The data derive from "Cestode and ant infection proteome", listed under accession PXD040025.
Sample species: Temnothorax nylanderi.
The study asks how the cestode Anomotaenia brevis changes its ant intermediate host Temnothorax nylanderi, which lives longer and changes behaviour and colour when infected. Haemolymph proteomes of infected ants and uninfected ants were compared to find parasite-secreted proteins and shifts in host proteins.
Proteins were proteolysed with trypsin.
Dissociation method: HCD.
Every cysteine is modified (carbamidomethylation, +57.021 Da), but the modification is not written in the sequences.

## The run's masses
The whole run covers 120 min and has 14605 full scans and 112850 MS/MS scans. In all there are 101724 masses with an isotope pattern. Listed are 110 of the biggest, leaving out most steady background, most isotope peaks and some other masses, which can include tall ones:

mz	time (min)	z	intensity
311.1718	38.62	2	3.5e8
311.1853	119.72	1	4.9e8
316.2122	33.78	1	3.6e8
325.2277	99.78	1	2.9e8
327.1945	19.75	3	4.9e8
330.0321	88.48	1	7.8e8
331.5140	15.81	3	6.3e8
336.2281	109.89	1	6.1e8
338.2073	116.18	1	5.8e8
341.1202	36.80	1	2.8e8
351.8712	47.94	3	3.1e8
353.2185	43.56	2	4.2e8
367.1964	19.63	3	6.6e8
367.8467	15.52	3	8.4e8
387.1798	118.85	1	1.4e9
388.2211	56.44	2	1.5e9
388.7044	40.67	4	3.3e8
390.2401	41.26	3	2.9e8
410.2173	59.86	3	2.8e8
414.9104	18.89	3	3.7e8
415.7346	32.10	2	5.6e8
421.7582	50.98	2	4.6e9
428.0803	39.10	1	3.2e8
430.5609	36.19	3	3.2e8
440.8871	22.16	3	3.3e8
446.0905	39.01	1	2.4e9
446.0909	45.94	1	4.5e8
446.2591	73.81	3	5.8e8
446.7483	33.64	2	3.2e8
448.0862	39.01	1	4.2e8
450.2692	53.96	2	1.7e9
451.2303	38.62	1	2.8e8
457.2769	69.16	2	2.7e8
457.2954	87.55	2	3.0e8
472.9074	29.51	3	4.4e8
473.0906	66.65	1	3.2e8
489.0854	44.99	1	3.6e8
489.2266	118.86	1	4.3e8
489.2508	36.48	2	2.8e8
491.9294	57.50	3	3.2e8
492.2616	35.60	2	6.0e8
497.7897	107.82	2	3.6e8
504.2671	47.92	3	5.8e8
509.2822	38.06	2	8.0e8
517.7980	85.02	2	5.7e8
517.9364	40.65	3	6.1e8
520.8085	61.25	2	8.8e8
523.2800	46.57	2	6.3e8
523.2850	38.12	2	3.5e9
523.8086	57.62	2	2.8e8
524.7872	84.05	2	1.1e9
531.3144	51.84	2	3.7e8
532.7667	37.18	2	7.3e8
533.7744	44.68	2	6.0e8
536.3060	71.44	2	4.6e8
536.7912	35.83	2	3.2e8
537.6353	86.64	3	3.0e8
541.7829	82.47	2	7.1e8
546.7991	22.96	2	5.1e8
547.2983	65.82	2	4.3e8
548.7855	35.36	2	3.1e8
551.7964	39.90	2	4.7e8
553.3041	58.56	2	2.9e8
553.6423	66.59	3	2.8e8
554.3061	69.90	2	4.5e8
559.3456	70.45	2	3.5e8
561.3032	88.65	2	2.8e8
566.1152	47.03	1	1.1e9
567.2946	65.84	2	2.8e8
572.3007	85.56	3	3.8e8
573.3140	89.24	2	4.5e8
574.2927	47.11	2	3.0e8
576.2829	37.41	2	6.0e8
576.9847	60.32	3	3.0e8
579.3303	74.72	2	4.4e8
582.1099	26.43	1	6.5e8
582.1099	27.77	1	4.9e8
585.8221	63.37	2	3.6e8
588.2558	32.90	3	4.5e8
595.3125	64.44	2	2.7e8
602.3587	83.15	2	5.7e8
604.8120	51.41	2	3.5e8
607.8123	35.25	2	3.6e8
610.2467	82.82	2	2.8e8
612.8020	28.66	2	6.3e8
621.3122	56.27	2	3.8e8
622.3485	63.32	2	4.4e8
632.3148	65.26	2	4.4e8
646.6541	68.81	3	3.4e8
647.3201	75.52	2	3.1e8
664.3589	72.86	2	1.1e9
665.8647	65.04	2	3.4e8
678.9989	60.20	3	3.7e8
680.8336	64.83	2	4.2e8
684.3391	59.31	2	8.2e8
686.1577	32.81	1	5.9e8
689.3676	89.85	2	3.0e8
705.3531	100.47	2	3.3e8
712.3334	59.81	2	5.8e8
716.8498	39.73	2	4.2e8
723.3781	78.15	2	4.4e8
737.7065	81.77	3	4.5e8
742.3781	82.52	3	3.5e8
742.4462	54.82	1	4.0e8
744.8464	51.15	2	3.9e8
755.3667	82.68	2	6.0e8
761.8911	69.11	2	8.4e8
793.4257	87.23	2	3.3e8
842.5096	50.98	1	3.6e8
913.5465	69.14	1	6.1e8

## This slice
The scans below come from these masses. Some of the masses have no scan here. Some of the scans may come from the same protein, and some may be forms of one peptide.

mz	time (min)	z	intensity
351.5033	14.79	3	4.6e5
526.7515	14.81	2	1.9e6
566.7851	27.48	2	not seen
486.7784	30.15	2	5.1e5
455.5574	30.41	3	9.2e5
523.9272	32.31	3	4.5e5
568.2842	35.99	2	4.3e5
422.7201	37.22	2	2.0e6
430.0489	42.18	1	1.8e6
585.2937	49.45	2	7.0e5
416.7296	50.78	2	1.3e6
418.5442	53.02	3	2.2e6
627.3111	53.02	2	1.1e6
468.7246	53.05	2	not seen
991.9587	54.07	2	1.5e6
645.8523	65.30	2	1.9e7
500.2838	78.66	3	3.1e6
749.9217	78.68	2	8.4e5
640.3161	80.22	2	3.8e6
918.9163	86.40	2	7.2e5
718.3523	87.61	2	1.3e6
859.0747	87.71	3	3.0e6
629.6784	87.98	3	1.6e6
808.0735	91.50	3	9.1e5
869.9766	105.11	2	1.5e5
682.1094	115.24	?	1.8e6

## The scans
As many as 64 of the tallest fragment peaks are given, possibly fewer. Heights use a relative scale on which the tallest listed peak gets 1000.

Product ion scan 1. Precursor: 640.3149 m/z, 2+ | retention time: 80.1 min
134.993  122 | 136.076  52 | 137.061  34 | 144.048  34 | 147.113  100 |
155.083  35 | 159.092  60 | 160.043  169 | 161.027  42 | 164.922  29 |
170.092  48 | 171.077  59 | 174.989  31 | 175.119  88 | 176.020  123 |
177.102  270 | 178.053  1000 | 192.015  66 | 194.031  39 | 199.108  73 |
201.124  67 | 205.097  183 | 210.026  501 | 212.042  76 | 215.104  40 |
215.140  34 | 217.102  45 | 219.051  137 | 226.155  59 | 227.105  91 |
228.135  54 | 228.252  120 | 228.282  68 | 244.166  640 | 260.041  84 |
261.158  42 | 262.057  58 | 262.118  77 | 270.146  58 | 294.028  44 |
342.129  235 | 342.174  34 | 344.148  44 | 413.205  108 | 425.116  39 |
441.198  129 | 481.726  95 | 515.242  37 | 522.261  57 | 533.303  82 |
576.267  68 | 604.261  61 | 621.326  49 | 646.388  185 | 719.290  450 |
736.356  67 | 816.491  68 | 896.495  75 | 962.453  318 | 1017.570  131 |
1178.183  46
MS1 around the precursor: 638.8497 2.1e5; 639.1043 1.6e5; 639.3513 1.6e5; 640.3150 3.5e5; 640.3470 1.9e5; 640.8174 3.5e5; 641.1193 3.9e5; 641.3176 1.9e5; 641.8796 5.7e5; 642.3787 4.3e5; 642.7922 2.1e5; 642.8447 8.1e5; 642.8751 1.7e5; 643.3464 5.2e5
Peak assignments: y1 +K at 147.113, y2 +P at 244.166, y4 +YD at 522.261, y5 +V at 621.326, y6 +D at 736.356, y8 +PE at 962.453, y8++ at 481.726, b2 +GF at 205.097, y2-H2O at 226.155, a2 at 177.102, int. PED at 342.129, int. EDV at 344.148, int. PEDV at 441.198, int. PEDVY at 604.261, int. PEDVYD at 719.290, imm(Y) at 136.076
Best hit: GFIPEDVYDPK
Estimated confidence: high
From: a variant or close relative of Methanethiol oxidase (LOC112458193, A0A6J1Q7Q2, Temnothorax curvispinosus)
Probably co-isolated: FNSNGILSITGR, 2+, precursor 639.84. Ions: y1 at 175.119, b2 at 262.118, y5 at 533.303, y6 at 646.388, y8 at 816.491, y10 at 1017.570

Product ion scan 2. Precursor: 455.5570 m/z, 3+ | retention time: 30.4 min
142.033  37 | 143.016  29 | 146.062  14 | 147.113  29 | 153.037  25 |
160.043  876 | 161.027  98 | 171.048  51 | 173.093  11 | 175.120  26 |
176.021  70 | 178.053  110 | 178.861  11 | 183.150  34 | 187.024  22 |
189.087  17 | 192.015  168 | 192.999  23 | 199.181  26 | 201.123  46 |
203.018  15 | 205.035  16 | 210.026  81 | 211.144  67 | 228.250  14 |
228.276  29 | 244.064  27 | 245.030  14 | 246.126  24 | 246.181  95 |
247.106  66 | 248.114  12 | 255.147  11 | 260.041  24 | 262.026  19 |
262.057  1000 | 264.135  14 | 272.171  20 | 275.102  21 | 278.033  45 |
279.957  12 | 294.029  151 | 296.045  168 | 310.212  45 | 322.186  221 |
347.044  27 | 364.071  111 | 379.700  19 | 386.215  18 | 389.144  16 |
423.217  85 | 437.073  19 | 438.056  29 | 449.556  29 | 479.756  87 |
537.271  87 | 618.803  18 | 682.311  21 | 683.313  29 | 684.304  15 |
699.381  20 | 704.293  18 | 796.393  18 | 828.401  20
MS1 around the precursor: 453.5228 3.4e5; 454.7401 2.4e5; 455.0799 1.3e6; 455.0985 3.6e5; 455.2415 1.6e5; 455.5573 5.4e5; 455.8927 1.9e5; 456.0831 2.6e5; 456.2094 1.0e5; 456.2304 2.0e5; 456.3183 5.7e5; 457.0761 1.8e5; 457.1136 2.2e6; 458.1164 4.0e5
Peak assignments: y1 +R at 175.120, y2 +P at 272.171, y3 +N at 386.215, y5++ +TR at 322.186, y6++ +D at 379.700, y7++ +S at 423.217, y8++ +I at 479.756, y9++ +D at 537.271, y10++ +Y at 618.803, y2-NH3 at 255.147, y7-NH3 at 828.401, b2-NH3 at 275.102, b3-H2O at 389.144, b6-H2O at 704.293, a2 at 264.135, precursor-H2O+++ at 449.556
Best hit: QYDISDTRNPR
Estimated confidence: high
From: Methanethiol oxidase (LOC112458193, A0A6J1Q7Q2, Temnothorax curvispinosus)

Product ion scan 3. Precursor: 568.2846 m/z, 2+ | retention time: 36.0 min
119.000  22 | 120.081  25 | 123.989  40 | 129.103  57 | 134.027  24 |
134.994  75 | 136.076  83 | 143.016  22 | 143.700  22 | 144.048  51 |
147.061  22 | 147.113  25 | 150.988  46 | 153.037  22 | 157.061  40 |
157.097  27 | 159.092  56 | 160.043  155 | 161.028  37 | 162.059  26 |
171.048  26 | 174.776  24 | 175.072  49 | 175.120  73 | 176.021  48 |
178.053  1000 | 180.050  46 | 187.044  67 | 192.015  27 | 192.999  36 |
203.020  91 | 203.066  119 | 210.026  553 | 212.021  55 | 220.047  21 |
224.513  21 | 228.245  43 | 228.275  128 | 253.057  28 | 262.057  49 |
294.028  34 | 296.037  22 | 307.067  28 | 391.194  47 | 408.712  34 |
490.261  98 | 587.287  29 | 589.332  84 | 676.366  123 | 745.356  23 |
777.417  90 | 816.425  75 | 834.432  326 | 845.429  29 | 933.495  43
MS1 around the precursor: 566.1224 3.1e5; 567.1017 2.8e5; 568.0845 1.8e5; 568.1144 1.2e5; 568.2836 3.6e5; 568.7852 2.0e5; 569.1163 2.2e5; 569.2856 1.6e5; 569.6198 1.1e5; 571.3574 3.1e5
Peak assignments: y1 +R at 175.120, y3 +SE at 391.194, y4 +V at 490.261, y5 +V at 589.332, y6 +S at 676.366, y7 +T at 777.417, y8 +G at 834.432, y9 +V at 933.495, b2 +SD at 203.066, y8-H2O at 816.425, y8-H2O++ at 408.712, a2 at 175.072
Best hit: SDVGTSVVSER
Estimated confidence: high
From: Microsomal triglyceride transfer protein large subunit (DBV15_01132, A0A4S2J9C8, Temnothorax longispinosus)

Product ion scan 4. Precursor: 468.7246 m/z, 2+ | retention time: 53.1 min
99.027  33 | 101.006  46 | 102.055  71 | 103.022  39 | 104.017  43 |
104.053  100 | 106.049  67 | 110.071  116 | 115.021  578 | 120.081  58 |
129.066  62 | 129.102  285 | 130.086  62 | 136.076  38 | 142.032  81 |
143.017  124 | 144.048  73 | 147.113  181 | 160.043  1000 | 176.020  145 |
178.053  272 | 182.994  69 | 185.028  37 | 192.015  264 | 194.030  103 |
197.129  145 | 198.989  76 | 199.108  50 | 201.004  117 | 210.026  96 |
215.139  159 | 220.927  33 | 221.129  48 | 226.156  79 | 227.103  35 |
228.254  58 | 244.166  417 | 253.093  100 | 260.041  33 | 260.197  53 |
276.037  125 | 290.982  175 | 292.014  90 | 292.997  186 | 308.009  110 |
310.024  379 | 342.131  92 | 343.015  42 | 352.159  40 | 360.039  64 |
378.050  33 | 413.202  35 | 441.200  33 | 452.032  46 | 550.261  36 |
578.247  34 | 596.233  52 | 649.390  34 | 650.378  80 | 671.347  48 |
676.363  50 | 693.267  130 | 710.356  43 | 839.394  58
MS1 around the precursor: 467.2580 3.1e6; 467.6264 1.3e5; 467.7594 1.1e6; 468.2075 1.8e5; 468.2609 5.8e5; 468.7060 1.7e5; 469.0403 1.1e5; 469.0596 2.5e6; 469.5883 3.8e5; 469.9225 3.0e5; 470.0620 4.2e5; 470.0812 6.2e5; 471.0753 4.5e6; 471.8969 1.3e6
Peak assignments: y1 +K at 147.113, y2 +P at 244.166, y6 at 710.356, y7 +E at 839.394, b2 +PE at 227.103, b3 +D at 342.131, b4 +V at 441.200, y1-H2O at 129.102, y1-NH3 at 130.086, y2-H2O at 226.156, a2 at 199.108, a4 at 413.202, imm(E) at 102.055, imm(H) at 110.071
Best hit: PEDVHDPK
Estimated confidence: high
From: Methanethiol oxidase (LOC112458193, A0A6J1Q7Q2, Temnothorax curvispinosus)

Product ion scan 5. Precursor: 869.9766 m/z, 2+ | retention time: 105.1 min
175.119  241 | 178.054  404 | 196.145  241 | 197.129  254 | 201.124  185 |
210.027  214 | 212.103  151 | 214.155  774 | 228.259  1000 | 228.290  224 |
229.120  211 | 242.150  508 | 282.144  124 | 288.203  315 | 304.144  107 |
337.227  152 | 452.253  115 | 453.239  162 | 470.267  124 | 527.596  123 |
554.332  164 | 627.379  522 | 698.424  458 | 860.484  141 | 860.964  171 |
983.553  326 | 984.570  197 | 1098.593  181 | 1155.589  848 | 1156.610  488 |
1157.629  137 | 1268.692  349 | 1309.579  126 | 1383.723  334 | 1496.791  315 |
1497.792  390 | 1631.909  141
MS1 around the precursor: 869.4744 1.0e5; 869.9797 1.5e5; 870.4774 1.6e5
Peak assignments: y1 +R at 175.119, y2 +I at 288.203, y5 +PLE at 627.379, y6 +A at 698.424, y9 +DGI at 983.553, y10 +D at 1098.593, y11 +G at 1155.589, y12 +L at 1268.692, y13 +D at 1383.723, y14 +I at 1496.791, b2 +QI at 242.150, b4 +ID at 470.267, b3-H2O at 337.227, b4-H2O at 452.253, b4-NH3 at 453.239, a2 at 214.155, precursor-H2O++ at 860.484, precursor-NH3++ at 860.964, int. ID-CO at 201.124, int. ID at 229.120, y14 13C at 1497.792
Best hit: QIIDLGDDGIAPLEIR as its M+1 isotope
Estimated confidence: high
From: Methanethiol oxidase (LOC112458193, A0A6J1Q7Q2, Temnothorax curvispinosus)

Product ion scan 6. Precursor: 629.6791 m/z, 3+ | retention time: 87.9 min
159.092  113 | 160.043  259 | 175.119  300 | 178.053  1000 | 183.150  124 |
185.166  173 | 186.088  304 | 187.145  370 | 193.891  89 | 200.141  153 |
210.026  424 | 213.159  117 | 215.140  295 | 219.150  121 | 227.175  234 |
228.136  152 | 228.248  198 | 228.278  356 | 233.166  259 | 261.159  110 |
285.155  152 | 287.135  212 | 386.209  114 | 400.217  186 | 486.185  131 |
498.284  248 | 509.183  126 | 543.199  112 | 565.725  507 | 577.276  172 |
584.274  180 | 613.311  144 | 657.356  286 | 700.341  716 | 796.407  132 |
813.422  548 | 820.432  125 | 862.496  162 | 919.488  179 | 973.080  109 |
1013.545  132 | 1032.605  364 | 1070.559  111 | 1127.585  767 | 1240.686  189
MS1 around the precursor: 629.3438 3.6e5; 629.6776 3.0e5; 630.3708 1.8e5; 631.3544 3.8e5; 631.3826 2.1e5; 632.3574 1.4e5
Peak assignments: y1 +R at 175.119, y4 +SHV at 498.284, y5 +D at 613.311, y6 +S at 700.341, y7 +L at 813.422, y9 +SI at 1013.545, y10 +G at 1070.559, y11 +G at 1127.585, y12 +L at 1240.686, b2 +LT at 215.140, b4 +GQ at 400.217, y7-NH3 at 796.407, a2 at 187.145, int. LGG at 228.136, int. GQV at 285.155, int. TGQ at 287.135
Best hit: LTGQVFLGGSILSDSHVR as its M+1 isotope
Estimated confidence: high
From: Methanethiol oxidase (LOC112458193, A0A6J1Q7Q2, Temnothorax curvispinosus)

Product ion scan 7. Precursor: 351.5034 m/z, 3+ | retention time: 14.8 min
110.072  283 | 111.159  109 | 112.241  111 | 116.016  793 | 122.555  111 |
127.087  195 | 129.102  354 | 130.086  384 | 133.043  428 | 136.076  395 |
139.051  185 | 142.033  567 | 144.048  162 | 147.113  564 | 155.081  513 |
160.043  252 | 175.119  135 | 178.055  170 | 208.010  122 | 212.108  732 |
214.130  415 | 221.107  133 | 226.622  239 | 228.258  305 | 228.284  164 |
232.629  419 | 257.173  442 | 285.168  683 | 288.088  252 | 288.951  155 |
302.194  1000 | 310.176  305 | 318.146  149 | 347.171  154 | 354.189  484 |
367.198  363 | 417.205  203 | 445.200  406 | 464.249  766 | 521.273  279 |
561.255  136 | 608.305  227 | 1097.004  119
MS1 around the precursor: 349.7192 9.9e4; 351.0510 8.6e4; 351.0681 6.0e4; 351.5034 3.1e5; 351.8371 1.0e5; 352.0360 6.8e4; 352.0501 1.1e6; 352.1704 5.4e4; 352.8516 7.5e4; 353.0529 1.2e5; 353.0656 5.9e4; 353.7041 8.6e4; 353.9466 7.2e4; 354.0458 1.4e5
Peak assignments: y1 +K at 147.113, y2 +Y at 310.176, y3 +G at 367.198, y4 +P at 464.249, y4++ at 232.629, y5 +G at 521.273, y6 +S at 608.305, b2 +RG at 214.130, b3 +A at 285.168, b4 +C at 445.200, y1-H2O at 129.102, y1-NH3 at 130.086, a3 at 257.173, a4 at 417.205, int. PGY at 318.146, imm(C(cam)) at 133.043, imm(Y) at 136.076
Best hit: RGACSGPGYK
Estimated confidence: high
From: Methanethiol oxidase (LOC112458193, A0A6J1Q7Q2, Temnothorax curvispinosus)

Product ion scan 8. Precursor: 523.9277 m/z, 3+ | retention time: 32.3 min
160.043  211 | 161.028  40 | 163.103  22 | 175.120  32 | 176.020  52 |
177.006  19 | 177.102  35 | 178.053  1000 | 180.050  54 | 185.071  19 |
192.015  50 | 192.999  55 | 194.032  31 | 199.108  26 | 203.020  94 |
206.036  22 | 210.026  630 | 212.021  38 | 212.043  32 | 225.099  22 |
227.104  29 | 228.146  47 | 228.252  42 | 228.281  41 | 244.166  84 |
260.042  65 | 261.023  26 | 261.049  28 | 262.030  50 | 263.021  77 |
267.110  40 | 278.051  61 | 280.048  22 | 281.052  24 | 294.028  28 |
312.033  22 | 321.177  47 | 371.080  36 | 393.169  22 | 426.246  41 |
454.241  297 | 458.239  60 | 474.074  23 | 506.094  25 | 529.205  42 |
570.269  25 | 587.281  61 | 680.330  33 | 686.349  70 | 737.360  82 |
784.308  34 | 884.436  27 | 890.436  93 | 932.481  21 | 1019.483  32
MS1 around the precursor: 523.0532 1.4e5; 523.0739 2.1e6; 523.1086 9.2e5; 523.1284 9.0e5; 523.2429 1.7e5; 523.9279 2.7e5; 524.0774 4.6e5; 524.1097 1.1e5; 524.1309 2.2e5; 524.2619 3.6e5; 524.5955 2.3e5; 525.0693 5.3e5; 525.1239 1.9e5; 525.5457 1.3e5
Peak assignments: y3 +SSK at 321.177, y4 +H at 458.239, y5 +E at 587.281, y6 +V at 686.349, y8 +GF at 890.436, y9 +E at 1019.483, b2 +RA at 228.146, b3++ +P at 163.103, b4 +E at 454.241, b6 +PE at 680.330, b7 +G at 737.360, b8 +F at 884.436, a4 at 426.246
Best hit: RAPEPEGFVEHSSK
Estimated confidence: high
From: Microsomal triglyceride transfer protein large subunit (DBV15_01132, A0A4S2J9C8, Temnothorax longispinosus)

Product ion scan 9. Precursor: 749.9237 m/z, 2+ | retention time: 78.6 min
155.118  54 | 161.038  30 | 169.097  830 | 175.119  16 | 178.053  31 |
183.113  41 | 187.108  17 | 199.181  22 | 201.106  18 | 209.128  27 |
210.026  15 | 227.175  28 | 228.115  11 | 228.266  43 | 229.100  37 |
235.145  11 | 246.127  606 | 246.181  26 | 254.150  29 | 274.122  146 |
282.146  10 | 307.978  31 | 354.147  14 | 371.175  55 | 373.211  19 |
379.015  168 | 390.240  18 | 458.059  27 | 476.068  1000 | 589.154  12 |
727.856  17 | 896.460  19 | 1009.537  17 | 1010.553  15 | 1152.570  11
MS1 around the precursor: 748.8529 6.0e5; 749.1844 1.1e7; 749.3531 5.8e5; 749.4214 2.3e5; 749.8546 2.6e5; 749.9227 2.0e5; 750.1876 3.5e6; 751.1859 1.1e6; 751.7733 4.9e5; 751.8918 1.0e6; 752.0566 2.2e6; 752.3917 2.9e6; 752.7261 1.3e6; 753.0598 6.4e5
Peak assignments: y3 +PEK at 373.211, y8 at 896.460, y9 +I at 1009.537, b2 +LL at 227.175, b3 +Y at 390.240, a2 at 199.181
Best hit: LLYVIGIHTDPEK as its M+1 isotope
Estimated confidence: low
From: Methanethiol oxidase (LOC112458193, A0A6J1Q7Q2, Temnothorax curvispinosus), if the peptide is right

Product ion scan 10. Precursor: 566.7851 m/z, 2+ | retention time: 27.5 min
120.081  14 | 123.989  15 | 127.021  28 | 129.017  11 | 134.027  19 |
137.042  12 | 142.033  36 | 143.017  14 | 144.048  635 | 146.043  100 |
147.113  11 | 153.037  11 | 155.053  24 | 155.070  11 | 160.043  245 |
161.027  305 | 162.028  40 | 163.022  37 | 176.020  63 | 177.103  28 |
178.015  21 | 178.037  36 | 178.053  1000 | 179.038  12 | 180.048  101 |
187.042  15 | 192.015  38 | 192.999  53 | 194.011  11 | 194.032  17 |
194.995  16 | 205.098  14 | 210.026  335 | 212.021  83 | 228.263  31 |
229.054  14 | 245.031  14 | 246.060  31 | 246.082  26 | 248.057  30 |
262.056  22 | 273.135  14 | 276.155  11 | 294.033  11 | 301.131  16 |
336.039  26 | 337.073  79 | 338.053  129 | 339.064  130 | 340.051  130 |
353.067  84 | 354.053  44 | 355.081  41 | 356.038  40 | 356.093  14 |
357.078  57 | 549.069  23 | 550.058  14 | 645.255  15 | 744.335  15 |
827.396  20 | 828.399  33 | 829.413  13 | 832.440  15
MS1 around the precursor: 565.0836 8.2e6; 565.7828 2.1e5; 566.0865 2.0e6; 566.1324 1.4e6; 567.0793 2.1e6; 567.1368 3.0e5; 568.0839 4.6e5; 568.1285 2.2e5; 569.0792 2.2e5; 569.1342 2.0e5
Peak assignments: y1 +K at 147.113, y2 +E at 276.155, y8 at 832.440, b2 +HY at 301.131, b6 at 645.255, b7 +V at 744.335, a2 at 273.135
Best hit: HYGSAEVIEK
Estimated confidence: fairly high
From: Microsomal triglyceride transfer protein large subunit (DBV15_01132, A0A4S2J9C8, Temnothorax longispinosus)

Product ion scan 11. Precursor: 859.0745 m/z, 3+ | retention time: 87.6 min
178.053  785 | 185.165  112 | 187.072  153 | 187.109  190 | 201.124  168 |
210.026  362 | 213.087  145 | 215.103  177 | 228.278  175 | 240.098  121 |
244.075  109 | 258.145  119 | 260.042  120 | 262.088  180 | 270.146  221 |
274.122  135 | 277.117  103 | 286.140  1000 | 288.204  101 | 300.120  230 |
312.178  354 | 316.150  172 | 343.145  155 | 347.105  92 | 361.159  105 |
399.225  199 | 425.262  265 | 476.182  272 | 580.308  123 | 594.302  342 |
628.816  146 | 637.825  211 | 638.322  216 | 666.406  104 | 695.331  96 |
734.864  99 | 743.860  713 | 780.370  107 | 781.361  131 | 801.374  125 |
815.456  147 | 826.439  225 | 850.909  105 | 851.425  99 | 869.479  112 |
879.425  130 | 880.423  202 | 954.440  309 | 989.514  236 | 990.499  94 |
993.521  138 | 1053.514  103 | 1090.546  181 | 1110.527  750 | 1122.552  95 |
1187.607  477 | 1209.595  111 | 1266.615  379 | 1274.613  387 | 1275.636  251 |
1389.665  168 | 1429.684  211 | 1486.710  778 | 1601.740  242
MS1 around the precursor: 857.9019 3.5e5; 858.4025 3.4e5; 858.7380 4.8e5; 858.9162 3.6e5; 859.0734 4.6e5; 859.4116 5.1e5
Peak assignments: y2 +HR at 312.178, y3 +I at 425.262, y5 +QI at 666.406, y6 +C at 826.439, y7 +Y at 989.514, y8 +T at 1090.546, y9 +P at 1187.607, y9++ at 594.302, y10 +S at 1274.613, y10++ at 637.825, y11 +D at 1389.665, y11++ at 695.331, y12 +P at 1486.710, y12++ at 743.860, y13 +D at 1601.740, y13++ at 801.374, y14++ +V at 850.909, b2 +AD at 187.072, b3 +V at 286.140, b4 +L at 399.225, y10-H2O++ at 628.816, y12-H2O++ at 734.864, a3 at 258.145, int. DV-CO at 187.109, int. TV at 201.124, int. DP at 213.087, int. DV at 215.103, int. CT-H2O at 244.075, int. CT at 262.088, int. LC at 274.122, int. PDS at 300.120, int. TVD at 316.150, int. CTVD at 476.182, y10++ 13C at 638.322
Best hit: ADVLCTVDVDPDSPTYCQIIHR as its M+1 isotope
Estimated confidence: high
From: Methanethiol oxidase (LOC112458193, A0A6J1Q7Q2, Temnothorax curvispinosus)

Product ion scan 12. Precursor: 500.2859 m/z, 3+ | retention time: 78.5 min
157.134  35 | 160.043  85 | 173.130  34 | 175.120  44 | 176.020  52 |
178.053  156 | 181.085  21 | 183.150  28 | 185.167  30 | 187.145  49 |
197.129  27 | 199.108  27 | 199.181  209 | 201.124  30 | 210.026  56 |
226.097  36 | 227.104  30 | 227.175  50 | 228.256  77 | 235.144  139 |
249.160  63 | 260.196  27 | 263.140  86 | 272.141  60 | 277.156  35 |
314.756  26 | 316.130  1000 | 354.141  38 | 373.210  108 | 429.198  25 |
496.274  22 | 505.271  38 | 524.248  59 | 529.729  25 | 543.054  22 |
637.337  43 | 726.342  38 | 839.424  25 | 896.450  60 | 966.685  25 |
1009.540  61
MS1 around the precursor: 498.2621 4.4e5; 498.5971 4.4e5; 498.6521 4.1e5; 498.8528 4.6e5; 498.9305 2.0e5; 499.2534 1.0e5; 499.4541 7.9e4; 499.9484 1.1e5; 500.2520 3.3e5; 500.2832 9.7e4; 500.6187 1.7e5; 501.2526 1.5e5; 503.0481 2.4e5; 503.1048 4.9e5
Peak assignments: y3 +PEK at 373.210, y6 +HTD at 726.342, y7 +I at 839.424, y8 +G at 896.450, y9 +I at 1009.540, y9++ at 505.271, b2 +LL at 227.175, y9-H2O++ at 496.274, a2 at 199.181
Best hit: LLYVIGIHTDPEK as its M+1 isotope
Estimated confidence: high
From: Methanethiol oxidase (LOC112458193, A0A6J1Q7Q2, Temnothorax curvispinosus)

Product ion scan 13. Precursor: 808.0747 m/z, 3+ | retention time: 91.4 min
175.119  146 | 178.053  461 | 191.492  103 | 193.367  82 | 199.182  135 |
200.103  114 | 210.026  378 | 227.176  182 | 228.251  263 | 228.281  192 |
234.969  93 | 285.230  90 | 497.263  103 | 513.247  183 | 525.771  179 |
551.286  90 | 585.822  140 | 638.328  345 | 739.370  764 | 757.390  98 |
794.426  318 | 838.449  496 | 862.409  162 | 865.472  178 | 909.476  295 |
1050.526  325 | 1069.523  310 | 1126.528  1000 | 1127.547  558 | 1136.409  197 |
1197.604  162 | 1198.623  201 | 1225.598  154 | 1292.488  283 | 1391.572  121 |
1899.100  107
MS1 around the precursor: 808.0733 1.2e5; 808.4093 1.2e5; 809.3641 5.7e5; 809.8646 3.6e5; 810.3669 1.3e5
Peak assignments: y1 +R at 175.119, y4 +NVY at 551.286, y5 +S at 638.328, y6 +T at 739.370, y7 +V at 838.449, y8 +A at 909.476, y9 +C at 1069.523, y10 +G at 1126.528, y11 +V at 1225.598, b4 at 513.247, b7 +PLA at 794.426, b8 +A at 865.472, b9++ +Q at 497.263, b10 +G at 1050.526, b10++ at 525.771, b11 +F at 1197.604, int. AQ at 200.103
Best hit: FLHDPLAAQGFVGCAVTSNVYR
Estimated confidence: high
From: Methanethiol oxidase (LOC112458193, A0A6J1Q7Q2, Temnothorax curvispinosus)

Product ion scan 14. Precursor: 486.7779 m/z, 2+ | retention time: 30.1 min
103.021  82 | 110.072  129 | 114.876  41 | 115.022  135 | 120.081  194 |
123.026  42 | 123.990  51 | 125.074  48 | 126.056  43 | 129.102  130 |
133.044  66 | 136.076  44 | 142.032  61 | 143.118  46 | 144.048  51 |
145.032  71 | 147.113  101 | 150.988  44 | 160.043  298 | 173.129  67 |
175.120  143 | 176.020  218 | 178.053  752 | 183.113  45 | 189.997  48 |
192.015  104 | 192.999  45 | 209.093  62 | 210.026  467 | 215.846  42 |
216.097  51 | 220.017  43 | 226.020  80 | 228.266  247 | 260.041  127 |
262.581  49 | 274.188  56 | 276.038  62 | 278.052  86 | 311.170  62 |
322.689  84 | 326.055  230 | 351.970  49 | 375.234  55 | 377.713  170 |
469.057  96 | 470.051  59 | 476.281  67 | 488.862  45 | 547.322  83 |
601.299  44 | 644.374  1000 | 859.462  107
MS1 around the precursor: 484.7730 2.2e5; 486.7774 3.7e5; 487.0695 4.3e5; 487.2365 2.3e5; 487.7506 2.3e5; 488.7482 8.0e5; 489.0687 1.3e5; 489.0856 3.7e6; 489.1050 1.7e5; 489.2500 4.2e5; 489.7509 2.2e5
Peak assignments: y1 +R at 175.120, y2 +V at 274.188, y3 +T at 375.234, y4 +T at 476.281, y5 +A at 547.322, y6 +P at 644.374, y6++ at 322.689, y8 +SQ at 859.462, y7-H2O++ at 377.713, b2-H2O at 183.113, b3-H2O at 311.170, a2 at 173.129
Best hit: LSQPATTVR
Estimated confidence: high
From: Microsomal triglyceride transfer protein large subunit (DBV15_01132, A0A4S2J9C8, Temnothorax longispinosus)

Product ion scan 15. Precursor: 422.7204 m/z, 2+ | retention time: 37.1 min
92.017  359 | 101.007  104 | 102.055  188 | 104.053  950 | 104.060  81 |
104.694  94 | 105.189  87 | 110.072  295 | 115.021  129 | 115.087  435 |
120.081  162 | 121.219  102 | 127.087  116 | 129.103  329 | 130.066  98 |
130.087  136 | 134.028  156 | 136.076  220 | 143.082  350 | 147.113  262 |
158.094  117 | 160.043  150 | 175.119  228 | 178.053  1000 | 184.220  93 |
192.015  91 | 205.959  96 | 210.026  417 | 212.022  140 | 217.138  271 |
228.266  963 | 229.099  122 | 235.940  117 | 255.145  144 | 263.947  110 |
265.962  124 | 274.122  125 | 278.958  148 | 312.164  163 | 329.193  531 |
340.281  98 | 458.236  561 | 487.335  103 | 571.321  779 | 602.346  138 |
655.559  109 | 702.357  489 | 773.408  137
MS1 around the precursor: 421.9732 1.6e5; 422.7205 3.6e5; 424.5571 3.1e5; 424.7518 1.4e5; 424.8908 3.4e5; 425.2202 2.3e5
Peak assignments: y1 +R at 175.119, y3 +GP at 329.193, y4 +E at 458.236, y5 +L at 571.321, y6 +M at 702.357, b2 +AA at 143.082, b3 +M at 274.122, y1-NH3 at 158.094, y2-NH3 at 255.145, y3-NH3 at 312.164, a2 at 115.087, imm(E) at 102.055, imm(M) at 104.053
Best hit: AAMLEGPR
Estimated confidence: high
From: Methanethiol oxidase (LOC112458193, A0A6J1Q7Q2, Temnothorax curvispinosus)

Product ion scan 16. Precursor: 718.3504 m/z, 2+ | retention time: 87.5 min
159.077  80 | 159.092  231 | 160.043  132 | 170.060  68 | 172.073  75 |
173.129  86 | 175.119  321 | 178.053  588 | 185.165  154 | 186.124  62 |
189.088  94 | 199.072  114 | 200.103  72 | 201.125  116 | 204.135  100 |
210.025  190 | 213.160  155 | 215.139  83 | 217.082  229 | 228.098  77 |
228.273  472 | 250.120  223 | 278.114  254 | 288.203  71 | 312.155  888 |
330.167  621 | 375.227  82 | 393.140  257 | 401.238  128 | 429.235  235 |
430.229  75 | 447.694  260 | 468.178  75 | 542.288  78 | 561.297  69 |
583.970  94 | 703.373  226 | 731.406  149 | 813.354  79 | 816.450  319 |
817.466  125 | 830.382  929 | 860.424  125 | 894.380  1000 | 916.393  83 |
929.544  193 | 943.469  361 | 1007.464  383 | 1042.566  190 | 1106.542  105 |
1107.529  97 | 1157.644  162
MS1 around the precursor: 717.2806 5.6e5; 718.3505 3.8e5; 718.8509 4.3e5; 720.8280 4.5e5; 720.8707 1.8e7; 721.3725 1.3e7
Peak assignments: y1 +R at 175.119, y7 at 894.380, y7++ at 447.694, y8 +L at 1007.464, y9 +V at 1106.542, b2 +DT at 217.082, b3 +L at 330.167, b4 +V at 429.235, y7-CH4SO at 830.382, y8-CH4SO at 943.469, b2-H2O at 199.072, b3-H2O at 312.155, a2 at 189.088, a4 at 401.238
Best hit: DTLVLPCLM(+15.99)SDR
Estimated confidence: fairly high
From: Methanethiol oxidase (LOC112458193, A0A6J1Q7Q2, Temnothorax curvispinosus)

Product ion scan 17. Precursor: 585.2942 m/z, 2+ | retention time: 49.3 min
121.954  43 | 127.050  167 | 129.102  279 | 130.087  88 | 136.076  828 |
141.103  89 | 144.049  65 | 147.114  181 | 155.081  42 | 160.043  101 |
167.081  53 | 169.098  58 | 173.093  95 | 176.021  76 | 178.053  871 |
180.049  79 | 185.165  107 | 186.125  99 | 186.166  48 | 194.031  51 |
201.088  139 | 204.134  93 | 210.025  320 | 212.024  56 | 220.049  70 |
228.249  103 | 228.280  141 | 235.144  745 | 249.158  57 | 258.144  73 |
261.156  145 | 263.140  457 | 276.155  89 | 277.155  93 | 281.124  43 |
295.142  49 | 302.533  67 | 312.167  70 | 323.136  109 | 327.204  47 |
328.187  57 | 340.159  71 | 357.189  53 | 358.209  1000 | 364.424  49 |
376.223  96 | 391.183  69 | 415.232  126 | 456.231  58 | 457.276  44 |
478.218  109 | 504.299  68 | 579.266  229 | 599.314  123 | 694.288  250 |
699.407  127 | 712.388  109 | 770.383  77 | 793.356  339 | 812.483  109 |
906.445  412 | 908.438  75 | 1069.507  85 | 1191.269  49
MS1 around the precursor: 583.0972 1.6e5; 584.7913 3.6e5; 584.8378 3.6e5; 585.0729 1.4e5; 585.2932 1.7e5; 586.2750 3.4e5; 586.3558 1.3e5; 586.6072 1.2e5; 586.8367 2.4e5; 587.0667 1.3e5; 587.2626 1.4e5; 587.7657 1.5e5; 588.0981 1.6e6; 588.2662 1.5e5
Peak assignments: y1 +K at 147.114, y2 +E at 276.155, y3 +D at 391.183, y4 +S at 478.218, y5 +T at 579.266, y6 +D at 694.288, y7 +V at 793.356, y8 +L at 906.445, y9 +Y at 1069.507, b2 +VY at 263.140, b3 +L at 376.223, y1-H2O at 129.102, y1-NH3 at 130.087, y2-H2O at 258.144, b3-H2O at 358.209, b4-H2O at 457.276, a2 at 235.144, int. YL-CO at 249.158, int. YL at 277.155, int. LVD at 328.187, imm(Y) at 136.076
Best hit: VYLVDTSDEK as its M+1 isotope
Estimated confidence: high
From: Methanethiol oxidase (LOC112458193, A0A6J1Q7Q2, Temnothorax curvispinosus)

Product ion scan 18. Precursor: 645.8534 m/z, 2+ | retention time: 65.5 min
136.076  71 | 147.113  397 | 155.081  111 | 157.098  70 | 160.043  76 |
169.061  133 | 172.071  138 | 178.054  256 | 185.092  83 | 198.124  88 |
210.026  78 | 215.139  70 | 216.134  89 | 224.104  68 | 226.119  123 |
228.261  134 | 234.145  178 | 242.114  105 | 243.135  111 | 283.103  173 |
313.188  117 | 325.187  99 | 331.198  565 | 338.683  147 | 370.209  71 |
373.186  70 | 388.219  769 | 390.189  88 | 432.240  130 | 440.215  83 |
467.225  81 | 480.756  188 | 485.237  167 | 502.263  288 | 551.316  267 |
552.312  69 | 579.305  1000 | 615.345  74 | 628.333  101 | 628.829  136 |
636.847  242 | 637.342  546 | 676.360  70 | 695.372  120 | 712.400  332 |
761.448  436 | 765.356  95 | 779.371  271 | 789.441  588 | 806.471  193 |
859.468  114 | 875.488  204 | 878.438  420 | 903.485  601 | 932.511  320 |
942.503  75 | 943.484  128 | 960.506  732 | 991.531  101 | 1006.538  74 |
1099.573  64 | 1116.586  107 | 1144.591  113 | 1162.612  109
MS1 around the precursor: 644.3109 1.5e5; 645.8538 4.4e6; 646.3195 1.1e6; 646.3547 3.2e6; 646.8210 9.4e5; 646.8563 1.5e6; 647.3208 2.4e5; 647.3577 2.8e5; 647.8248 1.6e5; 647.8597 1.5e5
Peak assignments: none made
Best hit: no peptide assigned

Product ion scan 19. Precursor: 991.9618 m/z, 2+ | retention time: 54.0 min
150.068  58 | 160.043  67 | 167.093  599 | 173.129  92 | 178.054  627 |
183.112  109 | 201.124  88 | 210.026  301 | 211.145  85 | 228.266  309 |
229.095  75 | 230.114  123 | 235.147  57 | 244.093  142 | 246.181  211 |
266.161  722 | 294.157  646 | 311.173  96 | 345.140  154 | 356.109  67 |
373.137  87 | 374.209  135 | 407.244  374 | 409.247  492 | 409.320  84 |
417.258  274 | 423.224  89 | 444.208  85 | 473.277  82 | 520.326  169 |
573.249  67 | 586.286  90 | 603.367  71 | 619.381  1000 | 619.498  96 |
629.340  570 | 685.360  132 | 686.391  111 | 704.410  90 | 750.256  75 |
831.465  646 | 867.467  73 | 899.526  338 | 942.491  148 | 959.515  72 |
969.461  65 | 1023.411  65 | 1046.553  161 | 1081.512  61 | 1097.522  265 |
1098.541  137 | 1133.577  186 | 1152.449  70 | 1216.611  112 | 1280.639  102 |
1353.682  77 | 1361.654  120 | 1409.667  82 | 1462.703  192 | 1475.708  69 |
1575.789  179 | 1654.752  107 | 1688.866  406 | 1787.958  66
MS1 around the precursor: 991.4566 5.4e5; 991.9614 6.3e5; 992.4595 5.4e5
Peak assignments: y2 +VK at 246.181, y3 +Y at 409.247, y5 +PI at 619.381, y7 +PD at 831.465, y8 +Q at 959.515, y9 +S at 1046.553, y10 +S at 1133.577, y11 +M(+15.99) at 1280.639, y12 +E at 1409.667, b2 +VT at 201.124, b4 +QD at 444.208, b5 +E at 573.249, b9 at 1023.411, y8-NH3 at 942.491, b2-H2O at 183.112, b3-H2O at 311.173, a2 at 173.129, int. TQD at 345.140, int. QDE at 373.137, int. PIY at 374.209, int. PDPI at 423.224, int. PIYV at 473.277, int. PDPIY at 586.286, int. PDPIYV at 685.360
Best hit: VTQDEEM(+15.99)SSQPDPIYVK as its M+1 isotope
Estimated confidence: high
From: Methanethiol oxidase (LOC112458193, A0A6J1Q7Q2, Temnothorax curvispinosus)

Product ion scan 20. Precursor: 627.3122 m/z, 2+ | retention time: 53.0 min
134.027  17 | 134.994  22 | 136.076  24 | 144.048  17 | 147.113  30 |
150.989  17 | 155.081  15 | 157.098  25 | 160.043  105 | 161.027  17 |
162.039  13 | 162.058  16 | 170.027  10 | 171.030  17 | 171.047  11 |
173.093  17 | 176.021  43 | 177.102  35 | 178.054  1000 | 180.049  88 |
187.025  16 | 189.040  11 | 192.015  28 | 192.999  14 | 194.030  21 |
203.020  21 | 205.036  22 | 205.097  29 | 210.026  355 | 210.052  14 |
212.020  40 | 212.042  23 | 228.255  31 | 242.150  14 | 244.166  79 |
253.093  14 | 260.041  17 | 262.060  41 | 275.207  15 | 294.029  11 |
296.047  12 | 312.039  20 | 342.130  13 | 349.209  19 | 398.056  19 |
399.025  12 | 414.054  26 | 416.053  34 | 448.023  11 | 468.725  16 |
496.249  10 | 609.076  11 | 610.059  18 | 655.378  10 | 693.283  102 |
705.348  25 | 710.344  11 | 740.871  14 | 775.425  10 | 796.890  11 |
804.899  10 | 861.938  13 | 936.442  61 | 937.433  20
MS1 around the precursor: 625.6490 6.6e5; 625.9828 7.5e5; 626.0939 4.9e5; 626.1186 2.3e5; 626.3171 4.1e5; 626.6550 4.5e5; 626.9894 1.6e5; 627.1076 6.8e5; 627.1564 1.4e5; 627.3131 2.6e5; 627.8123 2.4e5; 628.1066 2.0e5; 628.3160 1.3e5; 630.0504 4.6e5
Against scan 4, this peptide measures about 317.18 Da heavier. Recurring here: that scan's y1, y2 and y6.
Peak assignments: y1 +K at 147.113, y2 +P at 244.166, y4 +HD at 496.249, y6 +DV at 710.344, y8 +PE at 936.442, y8++ at 468.725, b2 +GF at 205.097, a2 at 177.102
Best hit: GFIPEDVHDPK
Estimated confidence: fairly high
From: Methanethiol oxidase (LOC112458193, A0A6J1Q7Q2, Temnothorax curvispinosus)

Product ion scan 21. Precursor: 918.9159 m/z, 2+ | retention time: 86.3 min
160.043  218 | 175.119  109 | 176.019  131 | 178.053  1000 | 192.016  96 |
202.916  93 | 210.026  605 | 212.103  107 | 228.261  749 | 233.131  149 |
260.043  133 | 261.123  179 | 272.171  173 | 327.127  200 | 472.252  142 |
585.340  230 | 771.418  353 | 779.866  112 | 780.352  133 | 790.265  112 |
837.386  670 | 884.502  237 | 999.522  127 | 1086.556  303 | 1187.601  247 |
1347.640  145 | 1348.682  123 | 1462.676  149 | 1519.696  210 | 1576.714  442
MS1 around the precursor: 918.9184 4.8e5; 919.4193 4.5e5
Peak assignments: y2 +RP at 272.171, y4 +AE at 472.252, y5 +L at 585.340, y6 +W at 771.418, y7 +I at 884.502, y8 +D at 999.522, y9 +S at 1086.556, y10 +T at 1187.601, y11 +C at 1347.640, y12 +D at 1462.676, y13 +G at 1519.696, y14 +G at 1576.714, y15++ +P at 837.386, b2 +YP at 261.123, y14-H2O++ at 779.866, y14-NH3++ at 780.352, a2 at 233.131, int. PGG at 212.103
Best hit: YPGGDCTSDIWLAERP
Estimated confidence: high
From: Methanethiol oxidase (LOC112458193, A0A6J1Q7Q2, Temnothorax curvispinosus)

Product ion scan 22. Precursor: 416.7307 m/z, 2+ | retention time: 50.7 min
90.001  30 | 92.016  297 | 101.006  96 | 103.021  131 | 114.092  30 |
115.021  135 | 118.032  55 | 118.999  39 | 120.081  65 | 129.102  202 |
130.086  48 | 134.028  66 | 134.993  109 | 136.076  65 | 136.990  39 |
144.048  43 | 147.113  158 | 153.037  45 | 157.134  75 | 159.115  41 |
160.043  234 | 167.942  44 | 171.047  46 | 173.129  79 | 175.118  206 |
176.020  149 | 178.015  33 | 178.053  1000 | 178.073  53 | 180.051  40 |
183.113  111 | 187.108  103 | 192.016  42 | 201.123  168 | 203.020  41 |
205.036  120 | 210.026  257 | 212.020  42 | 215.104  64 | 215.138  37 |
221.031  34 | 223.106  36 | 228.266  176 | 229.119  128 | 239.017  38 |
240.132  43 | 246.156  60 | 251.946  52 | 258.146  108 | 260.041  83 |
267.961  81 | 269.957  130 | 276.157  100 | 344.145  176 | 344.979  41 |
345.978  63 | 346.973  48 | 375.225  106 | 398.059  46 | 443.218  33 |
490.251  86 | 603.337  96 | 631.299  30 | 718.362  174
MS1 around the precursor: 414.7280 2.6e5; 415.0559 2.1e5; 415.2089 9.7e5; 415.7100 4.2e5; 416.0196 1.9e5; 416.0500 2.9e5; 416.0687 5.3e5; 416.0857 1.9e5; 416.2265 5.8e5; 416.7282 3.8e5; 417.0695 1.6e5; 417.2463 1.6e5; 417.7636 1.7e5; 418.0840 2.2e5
Peak assignments: y1 +K at 147.113, y2 +E at 276.157, y3 +V at 375.225, y4 +D at 490.251, y5 +I at 603.337, y6 +D at 718.362, b2 +LD at 229.119, y1-H2O at 129.102, y1-NH3 at 130.086, y2-H2O at 258.146, a2 at 201.123
Best hit: LDIDVEK as its M+1 isotope
Estimated confidence: high
From: Methanethiol oxidase (LOC112458193, A0A6J1Q7Q2, Temnothorax curvispinosus)

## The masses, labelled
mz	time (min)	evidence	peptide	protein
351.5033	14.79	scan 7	RGACSGPGYK	Methanethiol oxidase (A0A6J1Q7Q2)
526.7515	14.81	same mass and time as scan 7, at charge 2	RGACSGPGYK	Methanethiol oxidase (A0A6J1Q7Q2)
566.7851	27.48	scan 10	HYGSAEVIEK	Microsomal triglyceride transfer protein large subunit (A0A4S2J9C8)
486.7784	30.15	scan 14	LSQPATTVR	Microsomal triglyceride transfer protein large subunit (A0A4S2J9C8)
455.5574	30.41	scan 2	QYDISDTRNPR	Methanethiol oxidase (A0A6J1Q7Q2)
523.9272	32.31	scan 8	RAPEPEGFVEHSSK	Microsomal triglyceride transfer protein large subunit (A0A4S2J9C8)
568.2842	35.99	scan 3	SDVGTSVVSER	Microsomal triglyceride transfer protein large subunit (A0A4S2J9C8)
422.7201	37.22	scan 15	AAMLEGPR	Methanethiol oxidase (A0A6J1Q7Q2)
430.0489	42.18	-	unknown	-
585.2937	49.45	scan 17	VYLVDTSDEK as its M+1 isotope	Methanethiol oxidase (A0A6J1Q7Q2)
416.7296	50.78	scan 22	LDIDVEK as its M+1 isotope	Methanethiol oxidase (A0A6J1Q7Q2)
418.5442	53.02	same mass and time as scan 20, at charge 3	GFIPEDVHDPK	Methanethiol oxidase (A0A6J1Q7Q2)
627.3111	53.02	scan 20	GFIPEDVHDPK	Methanethiol oxidase (A0A6J1Q7Q2)
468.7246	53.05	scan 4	PEDVHDPK	Methanethiol oxidase (A0A6J1Q7Q2)
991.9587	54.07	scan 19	VTQDEEM(+15.99)SSQPDPIYVK as its M+1 isotope	Methanethiol oxidase (A0A6J1Q7Q2)
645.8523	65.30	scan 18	unknown	-
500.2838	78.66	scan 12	LLYVIGIHTDPEK as its M+1 isotope	Methanethiol oxidase (A0A6J1Q7Q2)
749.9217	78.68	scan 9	LLYVIGIHTDPEK as its M+1 isotope (uncertain)	Methanethiol oxidase (A0A6J1Q7Q2), if the peptide is right
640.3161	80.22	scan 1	GFIPEDVYDPK	a variant or close relative of Methanethiol oxidase (A0A6J1Q7Q2)
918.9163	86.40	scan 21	YPGGDCTSDIWLAERP	Methanethiol oxidase (A0A6J1Q7Q2)
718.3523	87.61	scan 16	DTLVLPCLM(+15.99)SDR	Methanethiol oxidase (A0A6J1Q7Q2)
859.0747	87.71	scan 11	ADVLCTVDVDPDSPTYCQIIHR as its M+1 isotope	Methanethiol oxidase (A0A6J1Q7Q2)
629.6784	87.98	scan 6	LTGQVFLGGSILSDSHVR as its M+1 isotope	Methanethiol oxidase (A0A6J1Q7Q2)
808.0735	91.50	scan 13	FLHDPLAAQGFVGCAVTSNVYR	Methanethiol oxidase (A0A6J1Q7Q2)
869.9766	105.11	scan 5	QIIDLGDDGIAPLEIR as its M+1 isotope	Methanethiol oxidase (A0A6J1Q7Q2)
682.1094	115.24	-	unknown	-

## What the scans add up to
- Scans 1, 2, 4, 5, 6, 7, 11, 12, 13, 15, 16, 17, 19, 20, 21 and 22: 16 peptides of Methanethiol oxidase (LOC112458193, A0A6J1Q7Q2, Temnothorax curvispinosus) or of its close relatives. Scan 9 may belong here too.
- Scans 3, 8, 10 and 14: 4 peptides of Microsomal triglyceride transfer protein large subunit (DBV15_01132, A0A4S2J9C8, Temnothorax longispinosus). These scans cover residues 108-121, 253-263, 448-457 and 839-847 of its 895 residues.